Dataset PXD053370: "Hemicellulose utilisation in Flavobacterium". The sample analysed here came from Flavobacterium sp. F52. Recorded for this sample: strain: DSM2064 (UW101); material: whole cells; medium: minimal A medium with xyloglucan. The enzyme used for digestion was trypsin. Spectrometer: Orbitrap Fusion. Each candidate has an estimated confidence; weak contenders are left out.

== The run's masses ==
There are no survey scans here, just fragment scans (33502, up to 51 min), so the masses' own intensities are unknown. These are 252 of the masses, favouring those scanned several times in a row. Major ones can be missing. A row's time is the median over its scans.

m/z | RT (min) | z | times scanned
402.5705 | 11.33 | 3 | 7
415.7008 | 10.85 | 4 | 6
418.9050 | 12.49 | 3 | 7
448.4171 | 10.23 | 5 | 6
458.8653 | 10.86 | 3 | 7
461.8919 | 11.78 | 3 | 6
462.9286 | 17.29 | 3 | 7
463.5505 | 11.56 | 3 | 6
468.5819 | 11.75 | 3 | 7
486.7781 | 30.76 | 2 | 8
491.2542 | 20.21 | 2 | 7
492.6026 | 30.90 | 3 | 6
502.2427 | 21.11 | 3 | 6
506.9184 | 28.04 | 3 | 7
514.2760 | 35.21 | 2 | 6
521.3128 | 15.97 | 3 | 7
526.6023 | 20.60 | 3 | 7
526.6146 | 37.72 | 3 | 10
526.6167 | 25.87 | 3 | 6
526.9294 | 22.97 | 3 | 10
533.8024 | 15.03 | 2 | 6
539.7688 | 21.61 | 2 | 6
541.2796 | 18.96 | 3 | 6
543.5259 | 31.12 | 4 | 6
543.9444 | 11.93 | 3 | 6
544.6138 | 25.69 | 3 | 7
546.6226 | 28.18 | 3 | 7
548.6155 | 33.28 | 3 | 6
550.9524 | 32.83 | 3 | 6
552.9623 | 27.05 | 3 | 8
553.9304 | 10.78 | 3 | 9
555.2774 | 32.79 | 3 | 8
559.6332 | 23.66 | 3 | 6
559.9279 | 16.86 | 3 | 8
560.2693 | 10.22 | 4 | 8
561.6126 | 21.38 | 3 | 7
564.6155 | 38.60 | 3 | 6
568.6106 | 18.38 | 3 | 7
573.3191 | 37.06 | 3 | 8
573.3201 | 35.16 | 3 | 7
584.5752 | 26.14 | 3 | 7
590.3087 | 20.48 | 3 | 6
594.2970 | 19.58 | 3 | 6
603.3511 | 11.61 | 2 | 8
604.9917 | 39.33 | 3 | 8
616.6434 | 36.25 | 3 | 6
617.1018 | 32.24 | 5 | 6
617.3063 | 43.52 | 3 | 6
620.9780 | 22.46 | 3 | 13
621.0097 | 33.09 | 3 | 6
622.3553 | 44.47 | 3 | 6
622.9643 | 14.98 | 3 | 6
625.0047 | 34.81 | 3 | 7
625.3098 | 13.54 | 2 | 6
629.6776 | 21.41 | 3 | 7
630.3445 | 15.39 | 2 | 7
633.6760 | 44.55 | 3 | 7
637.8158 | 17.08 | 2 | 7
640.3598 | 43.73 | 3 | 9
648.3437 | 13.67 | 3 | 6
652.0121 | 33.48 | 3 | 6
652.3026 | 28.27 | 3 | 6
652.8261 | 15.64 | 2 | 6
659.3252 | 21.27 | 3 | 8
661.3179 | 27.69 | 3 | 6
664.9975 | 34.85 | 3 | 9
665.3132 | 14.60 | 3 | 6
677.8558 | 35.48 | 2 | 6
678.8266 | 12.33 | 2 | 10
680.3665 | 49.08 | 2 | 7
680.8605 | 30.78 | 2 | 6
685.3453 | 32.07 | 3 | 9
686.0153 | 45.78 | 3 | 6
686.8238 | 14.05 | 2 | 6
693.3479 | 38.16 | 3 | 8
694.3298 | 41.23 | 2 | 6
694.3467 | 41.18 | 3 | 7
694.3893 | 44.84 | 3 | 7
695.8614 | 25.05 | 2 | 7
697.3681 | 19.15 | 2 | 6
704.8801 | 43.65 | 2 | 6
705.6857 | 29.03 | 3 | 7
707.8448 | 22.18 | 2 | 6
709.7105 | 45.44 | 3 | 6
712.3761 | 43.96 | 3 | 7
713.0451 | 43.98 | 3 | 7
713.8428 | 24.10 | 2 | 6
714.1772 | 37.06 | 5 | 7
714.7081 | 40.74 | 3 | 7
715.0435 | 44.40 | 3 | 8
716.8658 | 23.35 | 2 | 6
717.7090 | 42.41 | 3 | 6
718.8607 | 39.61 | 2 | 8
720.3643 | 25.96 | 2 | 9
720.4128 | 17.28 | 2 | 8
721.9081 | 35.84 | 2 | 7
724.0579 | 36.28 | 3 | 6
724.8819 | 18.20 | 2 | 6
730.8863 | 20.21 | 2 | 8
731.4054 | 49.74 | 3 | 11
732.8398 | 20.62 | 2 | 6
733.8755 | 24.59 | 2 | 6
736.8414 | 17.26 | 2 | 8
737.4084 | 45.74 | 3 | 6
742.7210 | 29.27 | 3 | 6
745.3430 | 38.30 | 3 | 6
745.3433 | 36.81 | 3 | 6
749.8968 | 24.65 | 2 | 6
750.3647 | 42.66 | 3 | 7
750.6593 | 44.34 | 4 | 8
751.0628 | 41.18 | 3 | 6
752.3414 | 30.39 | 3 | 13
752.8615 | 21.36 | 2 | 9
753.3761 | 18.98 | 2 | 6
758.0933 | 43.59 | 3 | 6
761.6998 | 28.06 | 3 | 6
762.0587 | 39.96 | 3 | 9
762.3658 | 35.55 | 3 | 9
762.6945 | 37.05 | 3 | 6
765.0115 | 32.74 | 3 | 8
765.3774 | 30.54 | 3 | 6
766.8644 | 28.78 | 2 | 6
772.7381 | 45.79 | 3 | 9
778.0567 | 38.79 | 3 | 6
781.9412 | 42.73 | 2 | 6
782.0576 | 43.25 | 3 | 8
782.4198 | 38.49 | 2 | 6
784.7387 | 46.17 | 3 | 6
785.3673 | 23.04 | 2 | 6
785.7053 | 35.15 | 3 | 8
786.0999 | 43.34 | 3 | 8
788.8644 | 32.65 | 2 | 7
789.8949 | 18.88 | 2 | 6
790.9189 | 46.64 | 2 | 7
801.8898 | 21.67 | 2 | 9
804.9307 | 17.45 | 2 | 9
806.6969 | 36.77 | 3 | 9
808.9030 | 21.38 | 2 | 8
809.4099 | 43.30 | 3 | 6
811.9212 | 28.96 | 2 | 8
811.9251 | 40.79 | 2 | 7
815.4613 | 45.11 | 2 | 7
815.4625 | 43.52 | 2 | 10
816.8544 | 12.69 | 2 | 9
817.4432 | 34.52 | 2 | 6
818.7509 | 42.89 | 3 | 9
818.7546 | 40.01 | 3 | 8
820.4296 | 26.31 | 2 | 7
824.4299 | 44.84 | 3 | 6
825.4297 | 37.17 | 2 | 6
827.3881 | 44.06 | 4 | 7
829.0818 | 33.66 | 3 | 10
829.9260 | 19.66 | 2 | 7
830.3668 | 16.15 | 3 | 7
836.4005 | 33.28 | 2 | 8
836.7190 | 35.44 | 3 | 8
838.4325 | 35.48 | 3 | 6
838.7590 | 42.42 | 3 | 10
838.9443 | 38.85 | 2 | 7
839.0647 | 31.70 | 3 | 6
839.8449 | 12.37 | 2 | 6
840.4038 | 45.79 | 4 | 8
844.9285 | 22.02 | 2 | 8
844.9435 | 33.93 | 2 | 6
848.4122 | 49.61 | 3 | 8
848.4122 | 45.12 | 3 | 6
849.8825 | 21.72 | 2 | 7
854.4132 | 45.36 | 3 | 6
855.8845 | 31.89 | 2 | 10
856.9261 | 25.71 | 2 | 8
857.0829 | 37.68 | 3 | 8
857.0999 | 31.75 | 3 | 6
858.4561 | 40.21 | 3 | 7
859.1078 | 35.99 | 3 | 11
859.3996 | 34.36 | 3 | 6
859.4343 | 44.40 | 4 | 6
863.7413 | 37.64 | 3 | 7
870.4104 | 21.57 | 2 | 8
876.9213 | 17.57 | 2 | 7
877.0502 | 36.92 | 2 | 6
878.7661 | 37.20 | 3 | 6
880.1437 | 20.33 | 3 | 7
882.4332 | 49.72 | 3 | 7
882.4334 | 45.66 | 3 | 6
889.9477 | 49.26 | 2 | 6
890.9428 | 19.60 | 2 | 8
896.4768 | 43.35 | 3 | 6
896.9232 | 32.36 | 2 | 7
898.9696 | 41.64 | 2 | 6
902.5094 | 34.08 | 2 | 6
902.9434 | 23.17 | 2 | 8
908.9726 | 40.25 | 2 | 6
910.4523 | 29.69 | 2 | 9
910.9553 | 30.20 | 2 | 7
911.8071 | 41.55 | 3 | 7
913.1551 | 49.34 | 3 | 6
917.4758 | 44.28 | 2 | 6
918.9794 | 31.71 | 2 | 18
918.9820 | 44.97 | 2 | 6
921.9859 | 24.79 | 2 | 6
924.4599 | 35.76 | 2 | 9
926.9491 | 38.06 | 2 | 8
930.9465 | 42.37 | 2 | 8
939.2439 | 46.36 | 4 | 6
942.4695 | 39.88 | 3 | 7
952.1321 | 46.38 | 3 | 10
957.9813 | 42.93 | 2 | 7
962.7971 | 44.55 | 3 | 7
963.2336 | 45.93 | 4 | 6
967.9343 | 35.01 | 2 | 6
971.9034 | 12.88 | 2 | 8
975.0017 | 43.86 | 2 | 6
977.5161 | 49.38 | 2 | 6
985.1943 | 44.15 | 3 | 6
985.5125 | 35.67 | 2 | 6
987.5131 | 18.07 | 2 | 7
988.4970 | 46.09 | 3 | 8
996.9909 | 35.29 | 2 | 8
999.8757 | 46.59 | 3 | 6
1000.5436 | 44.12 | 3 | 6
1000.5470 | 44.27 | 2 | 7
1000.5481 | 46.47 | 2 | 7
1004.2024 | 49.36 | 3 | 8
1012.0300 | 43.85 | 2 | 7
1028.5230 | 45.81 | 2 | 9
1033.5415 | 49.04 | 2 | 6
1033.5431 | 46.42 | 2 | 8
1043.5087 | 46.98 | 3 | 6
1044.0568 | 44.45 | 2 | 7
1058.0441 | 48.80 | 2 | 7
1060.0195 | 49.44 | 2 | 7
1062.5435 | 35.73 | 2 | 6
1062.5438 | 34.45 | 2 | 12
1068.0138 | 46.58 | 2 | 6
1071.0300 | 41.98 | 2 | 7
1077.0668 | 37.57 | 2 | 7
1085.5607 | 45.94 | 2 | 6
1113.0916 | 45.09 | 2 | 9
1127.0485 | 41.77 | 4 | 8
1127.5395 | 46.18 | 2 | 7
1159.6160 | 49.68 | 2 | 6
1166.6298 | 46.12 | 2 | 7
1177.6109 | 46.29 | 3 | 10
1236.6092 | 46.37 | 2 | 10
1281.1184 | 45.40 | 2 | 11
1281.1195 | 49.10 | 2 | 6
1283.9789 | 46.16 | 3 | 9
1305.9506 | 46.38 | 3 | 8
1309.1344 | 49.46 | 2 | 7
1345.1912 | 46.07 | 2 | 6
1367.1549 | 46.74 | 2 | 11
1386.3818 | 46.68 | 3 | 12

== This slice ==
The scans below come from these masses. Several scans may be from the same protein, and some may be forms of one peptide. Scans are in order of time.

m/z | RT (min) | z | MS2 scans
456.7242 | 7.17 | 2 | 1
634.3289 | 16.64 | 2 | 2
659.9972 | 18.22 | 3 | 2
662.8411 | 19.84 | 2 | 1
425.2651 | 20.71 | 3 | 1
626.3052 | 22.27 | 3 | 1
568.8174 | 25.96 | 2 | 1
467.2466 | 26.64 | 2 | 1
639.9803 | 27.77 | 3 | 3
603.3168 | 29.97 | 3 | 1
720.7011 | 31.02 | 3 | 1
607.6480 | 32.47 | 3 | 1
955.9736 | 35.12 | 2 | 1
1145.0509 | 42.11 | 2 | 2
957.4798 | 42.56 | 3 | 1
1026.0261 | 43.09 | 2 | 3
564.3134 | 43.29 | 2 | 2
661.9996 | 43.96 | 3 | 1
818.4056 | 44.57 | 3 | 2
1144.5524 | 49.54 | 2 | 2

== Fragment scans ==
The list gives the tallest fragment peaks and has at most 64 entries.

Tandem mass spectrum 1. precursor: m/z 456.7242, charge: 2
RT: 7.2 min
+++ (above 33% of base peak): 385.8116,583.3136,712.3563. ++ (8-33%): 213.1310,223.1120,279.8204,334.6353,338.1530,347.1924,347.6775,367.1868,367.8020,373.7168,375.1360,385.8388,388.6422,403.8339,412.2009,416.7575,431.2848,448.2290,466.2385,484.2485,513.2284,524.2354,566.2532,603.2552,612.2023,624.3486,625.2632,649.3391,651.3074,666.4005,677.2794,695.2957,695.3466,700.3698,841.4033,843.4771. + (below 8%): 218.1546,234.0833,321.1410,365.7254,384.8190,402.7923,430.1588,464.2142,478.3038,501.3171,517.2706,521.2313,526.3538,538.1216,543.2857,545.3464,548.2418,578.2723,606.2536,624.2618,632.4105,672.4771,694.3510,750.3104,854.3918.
Fragment matches: 347.1924 [y3+ +EAK]; 484.2485 [y4+ +H]; 583.3136 [y5+ +V]; 712.3563 [y6+ +E]; 841.4033 [y7+ +E]; 566.2532 [b5+]; 695.2957 [b6+ +E]; 466.2385 [y4-H2O+]; 694.3510 [y6-H2O+]; 347.6775 [y6-H2O++]; 412.2009 [y7-H2O++]; 548.2418 [b5-H2O+]; 677.2794 [b6-H2O+]
Suggested sequence: AEEVHEAK
Probability correct: 99%

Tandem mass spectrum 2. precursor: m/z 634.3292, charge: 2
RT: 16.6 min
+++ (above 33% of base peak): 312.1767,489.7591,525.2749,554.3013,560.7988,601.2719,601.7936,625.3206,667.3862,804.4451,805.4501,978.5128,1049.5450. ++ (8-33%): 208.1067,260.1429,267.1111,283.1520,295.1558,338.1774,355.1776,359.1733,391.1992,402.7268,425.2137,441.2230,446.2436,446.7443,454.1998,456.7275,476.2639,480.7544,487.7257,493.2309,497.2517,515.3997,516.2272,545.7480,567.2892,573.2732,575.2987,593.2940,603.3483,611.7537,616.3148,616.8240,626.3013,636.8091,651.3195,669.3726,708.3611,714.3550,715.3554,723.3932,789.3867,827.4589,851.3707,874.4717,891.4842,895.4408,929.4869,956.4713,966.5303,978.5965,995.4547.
Fragment matches: 312.1767 [y2+ +HR]; 441.2230 [y3+ +E]; 554.3013 [y4+ +L]; 667.3862 [y5+ +L]; 804.4451 [y6+ +H]; 402.7268 [y6++]; 891.4842 [y7+ +S]; 446.2436 [y7++]; 978.5128 [y8+ +S]; 489.7591 [y8++]; 1049.5450 [y9+ +A]; 525.2749 [y9++]; 560.7988 [y10++ +A]; 601.2719 [b6+]; 714.3550 [b7+ +L]; 956.4713 [b9+ +LE]; 295.1558 [y2-NH3+]; 480.7544 [y8-H2O++]; 359.1733 [b4-H2O+]; 573.2732 [a6+]; 625.3206 [precursor-H2O++]; 425.2137 [int(SSHL)]
Suggested sequence: FAASSHLLEHR
Probability correct: 99%

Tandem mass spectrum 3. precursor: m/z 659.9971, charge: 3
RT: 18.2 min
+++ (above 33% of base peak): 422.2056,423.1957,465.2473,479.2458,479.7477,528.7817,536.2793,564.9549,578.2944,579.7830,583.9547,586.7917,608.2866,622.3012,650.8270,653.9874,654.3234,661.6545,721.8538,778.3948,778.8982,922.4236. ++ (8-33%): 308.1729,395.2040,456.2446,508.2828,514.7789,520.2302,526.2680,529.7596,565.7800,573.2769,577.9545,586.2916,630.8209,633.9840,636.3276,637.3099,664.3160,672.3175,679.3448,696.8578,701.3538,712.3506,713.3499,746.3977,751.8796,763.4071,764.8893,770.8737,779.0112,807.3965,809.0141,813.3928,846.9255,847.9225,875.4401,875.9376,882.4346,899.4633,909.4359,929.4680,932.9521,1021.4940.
Fragment matches: 578.2944 [y5+]; 679.3448 [y6+ +T]; 807.3965 [y7+ +Q]; 922.4236 [y8+ +D]; 1021.4940 [y9+ +V]; 579.7830 [y10++ +H]; 608.2866 [y11++ +G]; 672.3175 [y12++ +Q]; 721.8538 [y13++ +V]; 778.3948 [y14++ +I]; 846.9255 [y15++ +H]; 564.9549 [y15+++]; 875.4401 [y16++ +G]; 583.9547 [y16+++]; 932.9521 [y17++ +D]; 622.3012 [y17+++]; 423.1957 [b4+]; 536.2793 [b5+ +I]; 763.4071 [b7+ +VQ]; 479.2458 [b9++ +GH]; 528.7817 [b10++ +V]; 586.2916 [b11++ +D]; 395.2040 [y7-H2O++]; 713.3499 [y13-NH3++]; 770.8737 [b15-H2O++]; 508.2828 [a5+]; 653.9874 [precursor-H2O+++]; 654.3234 [precursor-NH3+++]; 308.1729 [int(GHI)]; 586.7917 [b11++ iso1]; 778.8982 [y14++ iso1]; 875.9376 [y16++ iso1]
Suggested sequence: LDGHIVQGHVDQTGTC[Carbamidomethyl]IK
Probability correct: 99%

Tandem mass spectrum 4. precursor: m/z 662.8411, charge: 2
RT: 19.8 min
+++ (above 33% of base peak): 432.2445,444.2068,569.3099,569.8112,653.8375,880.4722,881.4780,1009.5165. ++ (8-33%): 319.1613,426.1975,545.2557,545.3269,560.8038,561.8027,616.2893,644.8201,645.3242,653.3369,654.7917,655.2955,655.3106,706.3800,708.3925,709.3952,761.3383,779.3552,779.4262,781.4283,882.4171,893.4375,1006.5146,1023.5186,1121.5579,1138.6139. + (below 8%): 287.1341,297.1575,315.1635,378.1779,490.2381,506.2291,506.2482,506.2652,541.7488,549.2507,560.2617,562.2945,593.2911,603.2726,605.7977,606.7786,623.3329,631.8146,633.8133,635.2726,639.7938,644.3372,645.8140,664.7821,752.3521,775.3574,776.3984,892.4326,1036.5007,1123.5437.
Fragment matches: -
Suggested sequence: unknown
Several fragments fit a peptide of similar m/z: GEKETAYILDGK [z=2] - 315.1635 [b3+]; 319.1613 [y3+]; 432.2445 [y4+]; 444.2068 [b4+]; 545.2557 [b5+]; 545.3269 [y5+]; 616.2893 [b6+]; 708.3925 [y6+]; 779.3552 [b7+]; 779.4262 [y7+]; 880.4722 [y8+]; 1009.5165 [y9+]

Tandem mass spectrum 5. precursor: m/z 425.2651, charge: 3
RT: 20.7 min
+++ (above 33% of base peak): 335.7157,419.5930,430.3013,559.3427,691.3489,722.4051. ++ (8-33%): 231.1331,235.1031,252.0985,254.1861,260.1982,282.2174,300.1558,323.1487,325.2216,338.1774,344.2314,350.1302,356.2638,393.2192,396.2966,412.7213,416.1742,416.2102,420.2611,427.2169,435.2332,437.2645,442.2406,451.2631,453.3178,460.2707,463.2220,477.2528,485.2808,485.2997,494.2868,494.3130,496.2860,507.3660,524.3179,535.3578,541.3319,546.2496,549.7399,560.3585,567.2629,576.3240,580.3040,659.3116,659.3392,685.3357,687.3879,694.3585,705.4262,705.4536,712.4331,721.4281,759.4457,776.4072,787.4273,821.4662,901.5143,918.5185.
Fragment matches: 260.1982 [y2+ +LK]; 430.3013 [y4+ +GI]; 559.3427 [y5+ +E]; 722.4051 [y6+ +Y]; 821.4662 [y7+ +V]; 918.5185 [y8+ +P]; 356.2638 [b3+ +KVK]; 453.3178 [b4+ +P]; 901.5143 [b8+]; 451.2631 [b8++]; 541.3319 [y5-H2O+]; 535.3578 [b5-NH3+]; 419.5930 [precursor-NH3+++]; 300.1558 [int(EGI)]; 325.2216 [int(VKP)]; 659.3392 [int(PVYEGI)]
Suggested sequence: KVKPVYEGILK
Probability correct: 99%

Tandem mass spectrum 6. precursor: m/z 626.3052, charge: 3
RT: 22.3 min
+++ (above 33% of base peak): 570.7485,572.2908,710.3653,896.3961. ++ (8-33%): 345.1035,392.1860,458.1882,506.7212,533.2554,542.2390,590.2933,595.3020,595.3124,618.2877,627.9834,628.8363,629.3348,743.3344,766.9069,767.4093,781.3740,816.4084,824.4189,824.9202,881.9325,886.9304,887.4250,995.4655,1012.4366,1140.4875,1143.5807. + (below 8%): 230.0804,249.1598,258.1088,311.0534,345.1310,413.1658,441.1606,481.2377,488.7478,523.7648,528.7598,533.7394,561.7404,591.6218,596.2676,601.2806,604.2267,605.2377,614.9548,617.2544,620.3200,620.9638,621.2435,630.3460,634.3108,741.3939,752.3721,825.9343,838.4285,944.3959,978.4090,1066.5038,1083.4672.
Fragment matches: 595.3124 [y5+]; 838.4285 [y7+ +KD]; 523.7648 [y9++ +AH]; 1143.5807 [y10+ +P]; 572.2908 [y10++]; 628.8363 [y11++ +I]; 710.3653 [y12++ +Y]; 766.9069 [y13++ +I]; 824.4189 [y14++ +D]; 881.9325 [y15++ +D]; 230.0804 [b2+ +ND]; 345.1035 [b3+ +D]; 458.1882 [b4+ +I]; 621.2435 [b5+ +Y]; 620.3200 [y11-NH3++]; 441.1606 [b4-NH3+]; 604.2267 [b5-NH3+]; 743.3344 [b13-NH3++]; 629.3348 [y11++ iso1]; 767.4093 [y13++ iso1]; 824.9202 [y14++ iso1]
Suggested sequence: NDDIYIPAHKDGYEVK
Probability correct: 99%

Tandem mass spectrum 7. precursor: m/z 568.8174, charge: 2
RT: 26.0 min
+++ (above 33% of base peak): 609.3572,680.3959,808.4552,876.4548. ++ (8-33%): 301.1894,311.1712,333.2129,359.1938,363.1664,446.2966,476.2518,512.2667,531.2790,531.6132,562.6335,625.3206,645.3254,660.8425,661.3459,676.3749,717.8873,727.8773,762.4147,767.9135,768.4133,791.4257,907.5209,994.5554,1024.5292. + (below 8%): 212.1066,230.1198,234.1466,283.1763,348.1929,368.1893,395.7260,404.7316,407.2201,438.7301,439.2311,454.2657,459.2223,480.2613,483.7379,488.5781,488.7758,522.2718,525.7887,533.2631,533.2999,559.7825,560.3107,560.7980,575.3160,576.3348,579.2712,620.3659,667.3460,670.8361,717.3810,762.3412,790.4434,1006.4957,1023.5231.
Fragment matches: 234.1466 [y2+ +SK]; 333.2129 [y3+ +V]; 446.2966 [y4+ +L]; 609.3572 [y5+ +Y]; 680.3959 [y6+ +A]; 808.4552 [y7+ +Q]; 404.7316 [y7++]; 907.5209 [y8+ +V]; 454.2657 [y8++]; 994.5554 [y9+ +S]; 533.2999 [y10++ +A]; 790.4434 [y7-H2O+]; 791.4257 [y7-NH3+]; 395.7260 [y7-H2O++]; 488.7758 [y9-H2O++]; 311.1712 [b4-H2O+]; 439.2311 [b5-H2O+]; 560.3107 [precursor-NH3++]; 348.1929 [int(AYL)]; 363.1664 [int(QAY)]; 476.2518 [int(QAYL)]
Suggested sequence: AASVQAYLVSK
Probability correct: 99%

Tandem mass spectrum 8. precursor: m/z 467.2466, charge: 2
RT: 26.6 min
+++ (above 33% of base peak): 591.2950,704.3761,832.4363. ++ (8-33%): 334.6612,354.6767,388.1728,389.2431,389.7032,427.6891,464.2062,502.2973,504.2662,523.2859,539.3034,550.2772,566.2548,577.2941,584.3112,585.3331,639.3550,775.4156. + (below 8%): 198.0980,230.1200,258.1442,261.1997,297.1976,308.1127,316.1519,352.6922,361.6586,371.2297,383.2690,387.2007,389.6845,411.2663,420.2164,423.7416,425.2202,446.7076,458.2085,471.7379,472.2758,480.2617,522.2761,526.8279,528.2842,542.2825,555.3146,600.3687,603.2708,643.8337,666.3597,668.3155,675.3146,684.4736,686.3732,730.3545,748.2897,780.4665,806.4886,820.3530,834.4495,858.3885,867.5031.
Fragment matches: 389.2431 [y3+ +ELK]; 504.2662 [y4+ +D]; 704.3761 [y6+ +SL]; 352.6922 [y6++]; 832.4363 [y7+ +Q]; 371.2297 [y3-H2O+]; 686.3732 [y6-H2O+]
Suggested sequence: TQSLDELK
Probability correct: 55%

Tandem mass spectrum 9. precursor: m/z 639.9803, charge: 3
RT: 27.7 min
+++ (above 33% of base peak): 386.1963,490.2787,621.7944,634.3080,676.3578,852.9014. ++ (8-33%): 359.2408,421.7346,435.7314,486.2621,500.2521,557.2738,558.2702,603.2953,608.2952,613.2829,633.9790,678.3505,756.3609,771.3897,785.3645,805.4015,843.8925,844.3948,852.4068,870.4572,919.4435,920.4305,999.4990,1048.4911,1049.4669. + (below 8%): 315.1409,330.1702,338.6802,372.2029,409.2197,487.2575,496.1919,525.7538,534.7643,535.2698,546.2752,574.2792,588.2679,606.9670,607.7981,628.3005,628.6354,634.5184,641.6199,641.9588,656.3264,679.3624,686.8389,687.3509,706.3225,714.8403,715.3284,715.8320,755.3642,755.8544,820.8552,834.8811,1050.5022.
Fragment matches: 359.2408 [y3+ +ALR]; 490.2787 [y4+ +M]; 676.3578 [y5+ +W]; 338.6802 [y5++]; 805.4015 [y6+ +E]; 919.4435 [y7+ +N]; 1048.4911 [y8+ +E]; 574.2792 [y9++ +V]; 686.8389 [y12++ +GPA]; 755.3642 [y13++ +H]; 852.4068 [y15++ +GH]; 409.2197 [b4+]; 546.2752 [b5+ +H]; 603.2953 [b6+ +G]; 771.3897 [b8+ +PA]; 386.1963 [b8++]; 870.4572 [b9+ +V]; 435.7314 [b9++]; 999.4990 [b10+ +E]; 500.2521 [b10++]; 557.2738 [b11++ +N]; 621.7944 [b12++ +E]; 714.8403 [b13++ +W]; 330.1702 [y5-NH3++]; 843.8925 [y15-NH3++]; 613.2829 [b12-NH3++]; 706.3225 [b13-NH3++]; 633.9790 [precursor-H2O+++]; 634.3080 [precursor-NH3+++]; 844.3948 [y15-NH3++ iso1]; 852.9014 [y15++ iso1]
Suggested sequence: TIGHHGPAVENEWMALR
Probability correct: 99%

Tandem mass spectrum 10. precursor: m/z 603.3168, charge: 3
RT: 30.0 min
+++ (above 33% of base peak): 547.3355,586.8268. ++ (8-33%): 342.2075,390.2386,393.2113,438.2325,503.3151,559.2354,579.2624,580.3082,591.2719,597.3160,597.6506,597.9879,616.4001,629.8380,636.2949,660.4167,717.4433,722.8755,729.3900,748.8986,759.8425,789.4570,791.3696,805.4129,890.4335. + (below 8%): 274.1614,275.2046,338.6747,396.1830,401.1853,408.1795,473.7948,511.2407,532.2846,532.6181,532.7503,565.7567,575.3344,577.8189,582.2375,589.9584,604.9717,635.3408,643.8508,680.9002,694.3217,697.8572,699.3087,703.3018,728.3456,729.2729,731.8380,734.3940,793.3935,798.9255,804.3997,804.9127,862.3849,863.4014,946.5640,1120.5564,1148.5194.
Fragment matches: 547.3355 [y4+]; 660.4167 [y5+ +L]; 789.4570 [y6+ +E]; 804.9127 [y13++]; 338.6747 [b6++]; 791.3696 [b7+ +D]; 396.1830 [b7++]; 890.4335 [b8+ +V]; 1148.5194 [b10+ +EE]; 565.7567 [b10-H2O++]; 597.3160 [precursor-H2O+++]; 597.6506 [precursor-NH3+++]; 597.9879 [precursor-NH3+++ iso1]; 805.4129 [y13++ iso1]
Suggested sequence: KANNTFDVEELPFRK
Probability correct: 99%

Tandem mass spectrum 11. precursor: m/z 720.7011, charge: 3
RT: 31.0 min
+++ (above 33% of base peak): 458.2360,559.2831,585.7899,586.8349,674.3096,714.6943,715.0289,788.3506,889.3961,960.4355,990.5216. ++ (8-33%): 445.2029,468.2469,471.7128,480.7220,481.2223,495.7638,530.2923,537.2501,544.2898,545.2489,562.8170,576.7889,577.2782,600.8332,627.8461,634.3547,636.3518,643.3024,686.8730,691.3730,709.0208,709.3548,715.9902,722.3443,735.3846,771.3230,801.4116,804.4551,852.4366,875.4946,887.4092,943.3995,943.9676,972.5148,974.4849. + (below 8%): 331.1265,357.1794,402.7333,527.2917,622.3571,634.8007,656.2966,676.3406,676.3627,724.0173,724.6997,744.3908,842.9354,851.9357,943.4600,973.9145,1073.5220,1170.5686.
Fragment matches: 458.2360 [y4+]; 559.2831 [y5+ +T]; 674.3096 [y6+ +D]; 788.3506 [y7+ +N]; 889.3961 [y8+ +T]; 445.2029 [y8++]; 960.4355 [y9+ +A]; 480.7220 [y9++]; 1073.5220 [y10+ +I]; 1170.5686 [y11+ +P]; 585.7899 [y11++]; 643.3024 [y12++ +D]; 634.3547 [b6+]; 691.3730 [b7+ +G]; 804.4551 [b8+ +I]; 402.7333 [b8++]; 875.4946 [b9+ +A]; 990.5216 [b10+ +D]; 495.7638 [b10++]; 544.2898 [b11++ +P]; 600.8332 [b12++ +I]; 636.3518 [b13++ +A]; 686.8730 [b14++ +T]; 801.4116 [b16++ +ND]; 851.9357 [b17++ +T]; 656.2966 [y6-H2O+]; 771.3230 [y7-NH3+]; 943.3995 [y9-NH3+]; 471.7128 [y9-H2O++]; 576.7889 [y11-H2O++]; 577.2782 [y11-NH3++]; 972.5148 [b10-H2O+]; 627.8461 [b13-NH3++]; 735.3846 [b15-NH3++]; 842.9354 [b17-H2O++]; 714.6943 [precursor-H2O+++]; 715.0289 [precursor-NH3+++]; 331.1265 [int(TND)]; 481.2223 [y9++ iso1]; 852.4366 [b17++ iso1]
Suggested sequence: FKTSGLGIADPIATNDTPEGR
Probability correct: 99%

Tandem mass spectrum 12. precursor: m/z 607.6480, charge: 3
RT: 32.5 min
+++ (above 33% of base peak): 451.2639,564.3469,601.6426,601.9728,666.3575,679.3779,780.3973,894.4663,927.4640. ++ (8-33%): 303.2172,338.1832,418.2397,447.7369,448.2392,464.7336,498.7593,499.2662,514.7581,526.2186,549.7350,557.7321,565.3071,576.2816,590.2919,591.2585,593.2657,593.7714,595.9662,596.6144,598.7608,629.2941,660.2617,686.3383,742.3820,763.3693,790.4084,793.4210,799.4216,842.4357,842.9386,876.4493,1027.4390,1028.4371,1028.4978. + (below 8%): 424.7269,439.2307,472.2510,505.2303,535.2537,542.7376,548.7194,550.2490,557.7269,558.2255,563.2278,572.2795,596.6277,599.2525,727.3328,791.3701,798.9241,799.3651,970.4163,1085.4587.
Fragment matches: 303.2172 [y2+ +RK]; 418.2397 [y3+ +D]; 565.3071 [y4+ +F]; 666.3575 [y5+ +T]; 780.3973 [y6+ +N]; 927.4640 [y7+ +F]; 1028.4978 [y8+ +T]; 514.7581 [y8++]; 629.2941 [y10++ +N[Deamidated]N]; 742.3820 [y12++ +LL]; 798.9241 [y13++ +L]; 842.4357 [y14++ +S]; 338.1832 [b3+ +HSL]; 451.2639 [b4+ +L]; 564.3469 [b5+ +L]; 679.3779 [b6+ +N[Deamidated]]; 793.4210 [b7+ +N]; 894.4663 [b8+ +T]; 447.7369 [b8++]; 763.3693 [y6-NH3+]; 790.4084 [y13-NH3++]; 876.4493 [b8-H2O+]; 439.2307 [b8-NH3++]; 601.6426 [precursor-H2O+++]; 601.9728 [precursor-NH3+++]; 799.4216 [y13++ iso1]; 842.9386 [y14++ iso1]
Suggested sequence: HSLLLN[Deamidated]NTFNTFDRK
Probability correct: 85%
Alternatives: HSLLLNN[Deamidated]TFNTFDRK 15%

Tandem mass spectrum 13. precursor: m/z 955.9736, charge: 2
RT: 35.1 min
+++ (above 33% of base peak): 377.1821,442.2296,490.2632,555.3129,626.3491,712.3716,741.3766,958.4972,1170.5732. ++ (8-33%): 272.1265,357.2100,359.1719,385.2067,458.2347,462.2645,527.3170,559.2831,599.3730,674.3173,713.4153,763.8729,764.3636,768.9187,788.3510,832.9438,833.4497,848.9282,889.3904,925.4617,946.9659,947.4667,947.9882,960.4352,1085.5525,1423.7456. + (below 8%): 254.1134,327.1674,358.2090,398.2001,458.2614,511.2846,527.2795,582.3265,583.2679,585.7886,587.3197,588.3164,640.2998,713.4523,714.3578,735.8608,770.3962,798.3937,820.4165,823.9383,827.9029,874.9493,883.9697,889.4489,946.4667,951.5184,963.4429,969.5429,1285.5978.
Relative to scan 11, this peptide measures about 249.15 Da lighter. Shared peaks include that scan's y4+, y5+, y7+, y9+, y11+ and y11++. Moved by the same mass: that scan's b6+ to 385.2067 (b4+ here), b7+ to 442.2296 (b5+ here), b8+ to 555.3129 (b6+ here), b9+ to 626.3491 (b7+ here), b10+ to 741.3766 (b8+ here).
Fragment matches: 458.2347 [y4+]; 559.2831 [y5+ +T]; 788.3510 [y7+ +ND]; 960.4352 [y9+ +AT]; 1170.5732 [y11+ +PI]; 585.7886 [y11++]; 1285.5978 [y12+ +D]; 763.8729 [y15++ +GIA]; 820.4165 [y16++ +L]; 848.9282 [y17++ +G]; 272.1265 [b3+ +[Delta:H(2)C(2)]-TSG]; 385.2067 [b4+ +L]; 442.2296 [b5+ +G]; 555.3129 [b6+ +I]; 626.3491 [b7+ +A]; 741.3766 [b8+ +D]; 951.5184 [b10+ +PI]; 254.1134 [b3-H2O+]; 357.2100 [a4+]; 527.3170 [a6+]; 946.9659 [precursor-H2O++]; 947.4667 [precursor-NH3++]
Suggested sequence: [Delta:H(2)C(2)]-TSGLGIADPIATNDTPEGR
Probability correct: 90%

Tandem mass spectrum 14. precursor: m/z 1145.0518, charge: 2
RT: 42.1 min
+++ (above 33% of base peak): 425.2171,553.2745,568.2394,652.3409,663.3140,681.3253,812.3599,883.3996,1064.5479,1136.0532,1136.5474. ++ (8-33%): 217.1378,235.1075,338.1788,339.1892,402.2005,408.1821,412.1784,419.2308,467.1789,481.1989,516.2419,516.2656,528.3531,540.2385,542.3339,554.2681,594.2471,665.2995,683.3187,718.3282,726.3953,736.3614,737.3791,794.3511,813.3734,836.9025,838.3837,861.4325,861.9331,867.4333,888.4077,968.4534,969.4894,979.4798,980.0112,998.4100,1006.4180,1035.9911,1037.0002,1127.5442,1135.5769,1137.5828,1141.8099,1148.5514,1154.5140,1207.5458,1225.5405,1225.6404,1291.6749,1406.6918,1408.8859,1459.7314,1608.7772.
Fragment matches: 338.1788 [y2+ +YR]; 425.2171 [y3+ +S]; 553.2745 [y4+ +Q]; 652.3409 [y5+ +V]; 1064.5479 [y9+]; 1135.5769 [y10+ +A]; 1291.6749 [y12+ +GV]; 1406.6918 [y13+ +N[Deamidated]]; 1608.7772 [y15+ +MA]; 861.4325 [y16++ +L]; 1035.9911 [y19++ +DFS]; 481.1989 [b4+]; 568.2394 [b5+ +S]; 681.3253 [b6+ +L]; 812.3599 [b7+ +M]; 883.3996 [b8+ +A]; 998.4100 [b9+ +N[Deamidated]]; 1154.5140 [b11+ +GV]; 1225.5405 [b12+ +A]; 408.1821 [y3-NH3+]; 1459.7314 [y14-H2O+]; 969.4894 [y18-H2O++]; 663.3140 [b6-H2O+]; 794.3511 [b7-H2O+]; 1207.5458 [b12-H2O+]; 1136.0532 [precursor-H2O++]; 1136.5474 [precursor-NH3++]; 235.1075 [int(FS)]
Suggested sequence: AFDFSLMAN[Deamidated]GVAGNQIVQSYR
Probability correct: 99%

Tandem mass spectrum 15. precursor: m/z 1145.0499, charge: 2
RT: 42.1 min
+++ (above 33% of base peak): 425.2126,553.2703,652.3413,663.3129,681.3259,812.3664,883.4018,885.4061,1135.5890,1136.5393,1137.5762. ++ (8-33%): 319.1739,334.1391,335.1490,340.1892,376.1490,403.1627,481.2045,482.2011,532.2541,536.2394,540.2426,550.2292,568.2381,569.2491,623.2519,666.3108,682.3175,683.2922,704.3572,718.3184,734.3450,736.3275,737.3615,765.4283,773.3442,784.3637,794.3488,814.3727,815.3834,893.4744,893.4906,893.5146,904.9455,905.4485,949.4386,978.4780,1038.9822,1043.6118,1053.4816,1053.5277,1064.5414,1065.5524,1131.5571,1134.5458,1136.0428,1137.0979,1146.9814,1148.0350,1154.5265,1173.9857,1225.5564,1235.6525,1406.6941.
The same precursor as scan 14 and at about the same time. Shared peaks include scan 14's b11+, b12+, y3+, y4+, y5+, y9+, y10+ and y13+.
Fragment matches: 425.2126 [y3+ +SYR]; 553.2703 [y4+ +Q]; 652.3413 [y5+ +V]; 765.4283 [y6+ +I]; 893.4906 [y7+ +Q]; 1064.5414 [y9+ +GN]; 1135.5890 [y10+ +A]; 1406.6941 [y13+ +N[Deamidated]GV]; 904.9455 [y17++]; 978.4780 [y18++ +F]; 334.1391 [b3+ +AFD]; 481.2045 [b4+ +F]; 568.2381 [b5+ +S]; 681.3259 [b6+ +L]; 812.3664 [b7+ +M]; 883.4018 [b8+ +A]; 1154.5265 [b11+ +N[Deamidated]GV]; 1225.5564 [b12+ +A]; 536.2394 [y4-NH3+]; 550.2292 [b5-H2O+]; 663.3129 [b6-H2O+]; 794.3488 [b7-H2O+]; 540.2426 [a5+]; 784.3637 [a7+]; 1136.0428 [precursor-H2O++]; 1136.5393 [precursor-NH3++]; 905.4485 [y17++ iso1]; 1065.5524 [y9+ iso1]
Suggested sequence: AFDFSLMAN[Deamidated]GVAGNQIVQSYR
Probability correct: 80%

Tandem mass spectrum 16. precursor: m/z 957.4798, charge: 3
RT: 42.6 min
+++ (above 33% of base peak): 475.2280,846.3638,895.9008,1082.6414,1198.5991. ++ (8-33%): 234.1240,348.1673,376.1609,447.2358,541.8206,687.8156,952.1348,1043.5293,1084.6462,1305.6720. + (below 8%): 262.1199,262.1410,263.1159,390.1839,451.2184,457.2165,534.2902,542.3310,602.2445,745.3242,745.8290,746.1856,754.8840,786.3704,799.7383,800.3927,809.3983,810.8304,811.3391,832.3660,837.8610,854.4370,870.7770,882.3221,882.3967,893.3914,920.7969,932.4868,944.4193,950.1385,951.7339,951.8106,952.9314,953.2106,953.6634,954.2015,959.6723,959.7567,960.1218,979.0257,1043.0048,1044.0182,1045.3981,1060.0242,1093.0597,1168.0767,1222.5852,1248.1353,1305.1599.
Fragment matches: -
Suggested sequence: unassigned

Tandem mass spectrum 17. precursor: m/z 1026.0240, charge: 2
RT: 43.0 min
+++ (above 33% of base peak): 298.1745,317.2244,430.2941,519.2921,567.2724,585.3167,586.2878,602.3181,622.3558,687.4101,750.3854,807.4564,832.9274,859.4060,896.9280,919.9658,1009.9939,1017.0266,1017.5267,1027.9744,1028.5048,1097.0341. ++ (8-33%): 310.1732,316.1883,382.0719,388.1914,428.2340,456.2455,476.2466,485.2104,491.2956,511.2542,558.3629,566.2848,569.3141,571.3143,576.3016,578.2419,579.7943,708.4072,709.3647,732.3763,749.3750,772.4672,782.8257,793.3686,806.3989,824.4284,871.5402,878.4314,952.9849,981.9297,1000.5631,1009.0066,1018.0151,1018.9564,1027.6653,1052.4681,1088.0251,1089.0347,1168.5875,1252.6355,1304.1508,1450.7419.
Fragment matches: 317.2244 [y3+ +GIK]; 430.2941 [y4+ +L]; 558.3629 [y5+ +Q]; 687.4101 [y6+ +E]; 871.5402 [y8+ +AL]; 1000.5631 [y9+ +E]; 832.9274 [y15++]; 316.1883 [b3+ +TTI]; 602.3181 [b6+ +ASQ]; 749.3750 [b7+ +F]; 806.3989 [b8+ +G]; 298.1745 [b3-H2O+]; 456.2455 [b5-H2O+]; 1017.0266 [precursor-H2O++]; 1017.5267 [precursor-NH3++]
Suggested sequence: TTIASQFGMNEALEQLGIK
Probability correct: 99%

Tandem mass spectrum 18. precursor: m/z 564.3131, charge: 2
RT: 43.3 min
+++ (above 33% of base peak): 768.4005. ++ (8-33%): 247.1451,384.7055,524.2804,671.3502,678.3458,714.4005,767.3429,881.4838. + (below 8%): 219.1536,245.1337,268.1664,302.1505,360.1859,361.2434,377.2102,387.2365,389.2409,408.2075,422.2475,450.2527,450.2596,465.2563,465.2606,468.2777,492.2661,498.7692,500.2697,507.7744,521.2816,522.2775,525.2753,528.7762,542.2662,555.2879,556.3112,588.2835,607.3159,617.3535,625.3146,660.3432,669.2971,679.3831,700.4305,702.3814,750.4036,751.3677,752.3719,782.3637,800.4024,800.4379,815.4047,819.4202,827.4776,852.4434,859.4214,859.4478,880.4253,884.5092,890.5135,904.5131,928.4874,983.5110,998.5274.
Fragment matches: 377.2102 [y3+ +TTR]; 524.2804 [y4+ +F]; 671.3502 [y5+ +F]; 768.4005 [y6+ +P]; 384.7055 [y6++]; 881.4838 [y7+ +L]; 247.1451 [b2+ +VF]; 360.1859 [y3-NH3+]; 750.4036 [y6-H2O+]; 751.3677 [y6-NH3+]; 219.1536 [a2+]
Suggested sequence: VFLPFFTTR
Probability correct: 99%

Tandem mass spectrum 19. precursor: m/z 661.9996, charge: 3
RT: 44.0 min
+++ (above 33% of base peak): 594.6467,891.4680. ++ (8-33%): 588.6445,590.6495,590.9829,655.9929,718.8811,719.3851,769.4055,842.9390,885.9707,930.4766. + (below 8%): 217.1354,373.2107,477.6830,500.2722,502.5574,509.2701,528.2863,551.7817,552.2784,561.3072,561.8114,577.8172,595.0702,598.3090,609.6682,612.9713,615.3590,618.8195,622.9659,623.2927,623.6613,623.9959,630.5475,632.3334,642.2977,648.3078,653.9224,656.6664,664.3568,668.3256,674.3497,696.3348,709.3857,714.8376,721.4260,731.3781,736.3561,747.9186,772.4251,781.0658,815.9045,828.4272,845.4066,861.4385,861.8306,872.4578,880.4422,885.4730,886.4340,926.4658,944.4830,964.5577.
Fragment matches: 664.3568 [y6+]; 880.4422 [y8+ +DT]; 561.3072 [y10++ +LK]; 618.8195 [y11++ +D]; 718.8811 [y13++ +LS]; 769.4055 [y14++ +T]; 842.9390 [y15++ +F]; 891.4680 [y16++ +P]; 594.6467 [y16+++]; 926.4658 [y17-NH3++]; 655.9929 [precursor-H2O+++]; 561.8114 [y10++ iso1]; 719.3851 [y13++ iso1]
Suggested sequence: DSPFTLSDLKDTLEGFAK
Probability correct: 90%

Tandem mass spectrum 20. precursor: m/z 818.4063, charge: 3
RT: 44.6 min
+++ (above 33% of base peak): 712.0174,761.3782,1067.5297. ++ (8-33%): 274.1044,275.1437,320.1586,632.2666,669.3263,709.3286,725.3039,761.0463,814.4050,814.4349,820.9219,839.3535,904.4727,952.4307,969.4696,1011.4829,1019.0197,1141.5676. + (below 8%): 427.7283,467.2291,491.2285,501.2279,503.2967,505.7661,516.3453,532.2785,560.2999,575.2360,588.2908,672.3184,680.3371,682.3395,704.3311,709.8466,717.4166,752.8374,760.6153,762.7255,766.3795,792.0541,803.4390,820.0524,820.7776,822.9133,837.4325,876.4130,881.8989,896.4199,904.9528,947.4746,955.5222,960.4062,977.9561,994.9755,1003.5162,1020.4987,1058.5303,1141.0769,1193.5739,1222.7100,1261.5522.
Fragment matches: 709.3286 [y12++]; 969.4696 [y16++]; 1019.0197 [y17++ +V]; 1067.5297 [y18++ +P]; 712.0174 [y18+++]; 1141.0769 [y19++ +F]; 761.0463 [y19+++]; 320.1586 [b3+ +TAF]; 761.3782 [b14++]; 1058.5303 [y18-H2O++]; 491.2285 [int(PVMY)]
Suggested sequence: TAFPVMYLLHGAYGHFSDWLK
Probability correct: 90%

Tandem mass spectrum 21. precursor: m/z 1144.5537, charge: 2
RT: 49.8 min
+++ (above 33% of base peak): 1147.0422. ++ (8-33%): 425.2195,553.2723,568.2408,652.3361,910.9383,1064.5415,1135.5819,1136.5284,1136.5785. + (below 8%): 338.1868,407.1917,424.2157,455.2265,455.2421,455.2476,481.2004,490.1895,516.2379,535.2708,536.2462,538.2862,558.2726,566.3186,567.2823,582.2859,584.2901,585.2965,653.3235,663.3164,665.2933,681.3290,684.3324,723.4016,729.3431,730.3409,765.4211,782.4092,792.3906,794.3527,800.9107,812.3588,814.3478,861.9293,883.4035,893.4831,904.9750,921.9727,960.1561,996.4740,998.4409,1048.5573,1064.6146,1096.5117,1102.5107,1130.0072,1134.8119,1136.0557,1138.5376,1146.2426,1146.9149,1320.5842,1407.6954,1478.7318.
Relative to scan 14, this peptide measures about 1.00 Da lighter. Recurring here: scan 14's b7+, b8+, y2+, y3+, y4+, y5+, y9+ and y10+.
Fragment matches: 338.1868 [y2+ +YR]; 425.2195 [y3+ +S]; 553.2723 [y4+ +Q]; 652.3361 [y5+ +V]; 765.4211 [y6+ +I]; 893.4831 [y7+ +Q]; 1064.5415 [y9+ +GN]; 1135.5819 [y10+ +A]; 481.2004 [b4+]; 568.2408 [b5+ +S]; 681.3290 [b6+ +L]; 812.3588 [b7+ +M]; 883.4035 [b8+ +A]; 535.2708 [y4-H2O+]; 536.2462 [y4-NH3+]; 663.3164 [b6-H2O+]; 794.3527 [b7-H2O+]; 1136.5284 [b11-NH3+]; 1136.0557 [precursor-NH3++]
Suggested sequence: AFDFSLMANGVAGNQIVQSYR
Probability correct: 99%

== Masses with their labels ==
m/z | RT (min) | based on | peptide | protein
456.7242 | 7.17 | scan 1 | AEEVHEAK | -
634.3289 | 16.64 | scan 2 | FAASSHLLEHR | -
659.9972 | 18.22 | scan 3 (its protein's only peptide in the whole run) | LDGHIVQGHVDQTGTC[Carbamidomethyl]IK | Riboflavin synthase (A0ABY0M6B4) (rests on one peptide)
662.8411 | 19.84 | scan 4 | unknown | -
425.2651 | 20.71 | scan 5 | KVKPVYEGILK | -
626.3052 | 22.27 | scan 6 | NDDIYIPAHKDGYEVK | -
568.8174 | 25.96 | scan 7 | AASVQAYLVSK | Outer membrane protein OmpA (A0ABY0M434)
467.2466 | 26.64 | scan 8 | TQSLDELK (uncertain) | -
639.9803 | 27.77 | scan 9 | TIGHHGPAVENEWMALR | -
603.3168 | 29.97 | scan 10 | KANNTFDVEELPFRK | -
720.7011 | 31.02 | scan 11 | FKTSGLGIADPIATNDTPEGR | Outer membrane protein OmpA (A0ABY0M434)
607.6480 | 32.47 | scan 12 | HSLLLN[Deamidated]NTFNTFDRK (site uncertain) | -
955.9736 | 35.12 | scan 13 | [Delta:H(2)C(2)]-TSGLGIADPIATNDTPEGR | Outer membrane protein OmpA (A0ABY0M434)
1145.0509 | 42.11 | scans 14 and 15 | AFDFSLMAN[Deamidated]GVAGNQIVQSYR | -
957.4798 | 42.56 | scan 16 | unknown | -
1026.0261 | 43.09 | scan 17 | TTIASQFGMNEALEQLGIK | -
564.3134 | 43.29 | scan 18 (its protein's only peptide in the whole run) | VFLPFFTTR | fixL (rests on one peptide)
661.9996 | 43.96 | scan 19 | DSPFTLSDLKDTLEGFAK | -
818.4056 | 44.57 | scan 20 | TAFPVMYLLHGAYGHFSDWLK | -
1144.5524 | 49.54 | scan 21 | AFDFSLMANGVAGNQIVQSYR | -

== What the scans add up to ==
- Scans 7, 11 and 13: 3 peptides of Outer membrane protein OmpA (SAMN02927916_3701, A0ABY0M434, Flavobacterium anhuiense). These scans cover residues 168-178 and 185-205 of its 231 residues.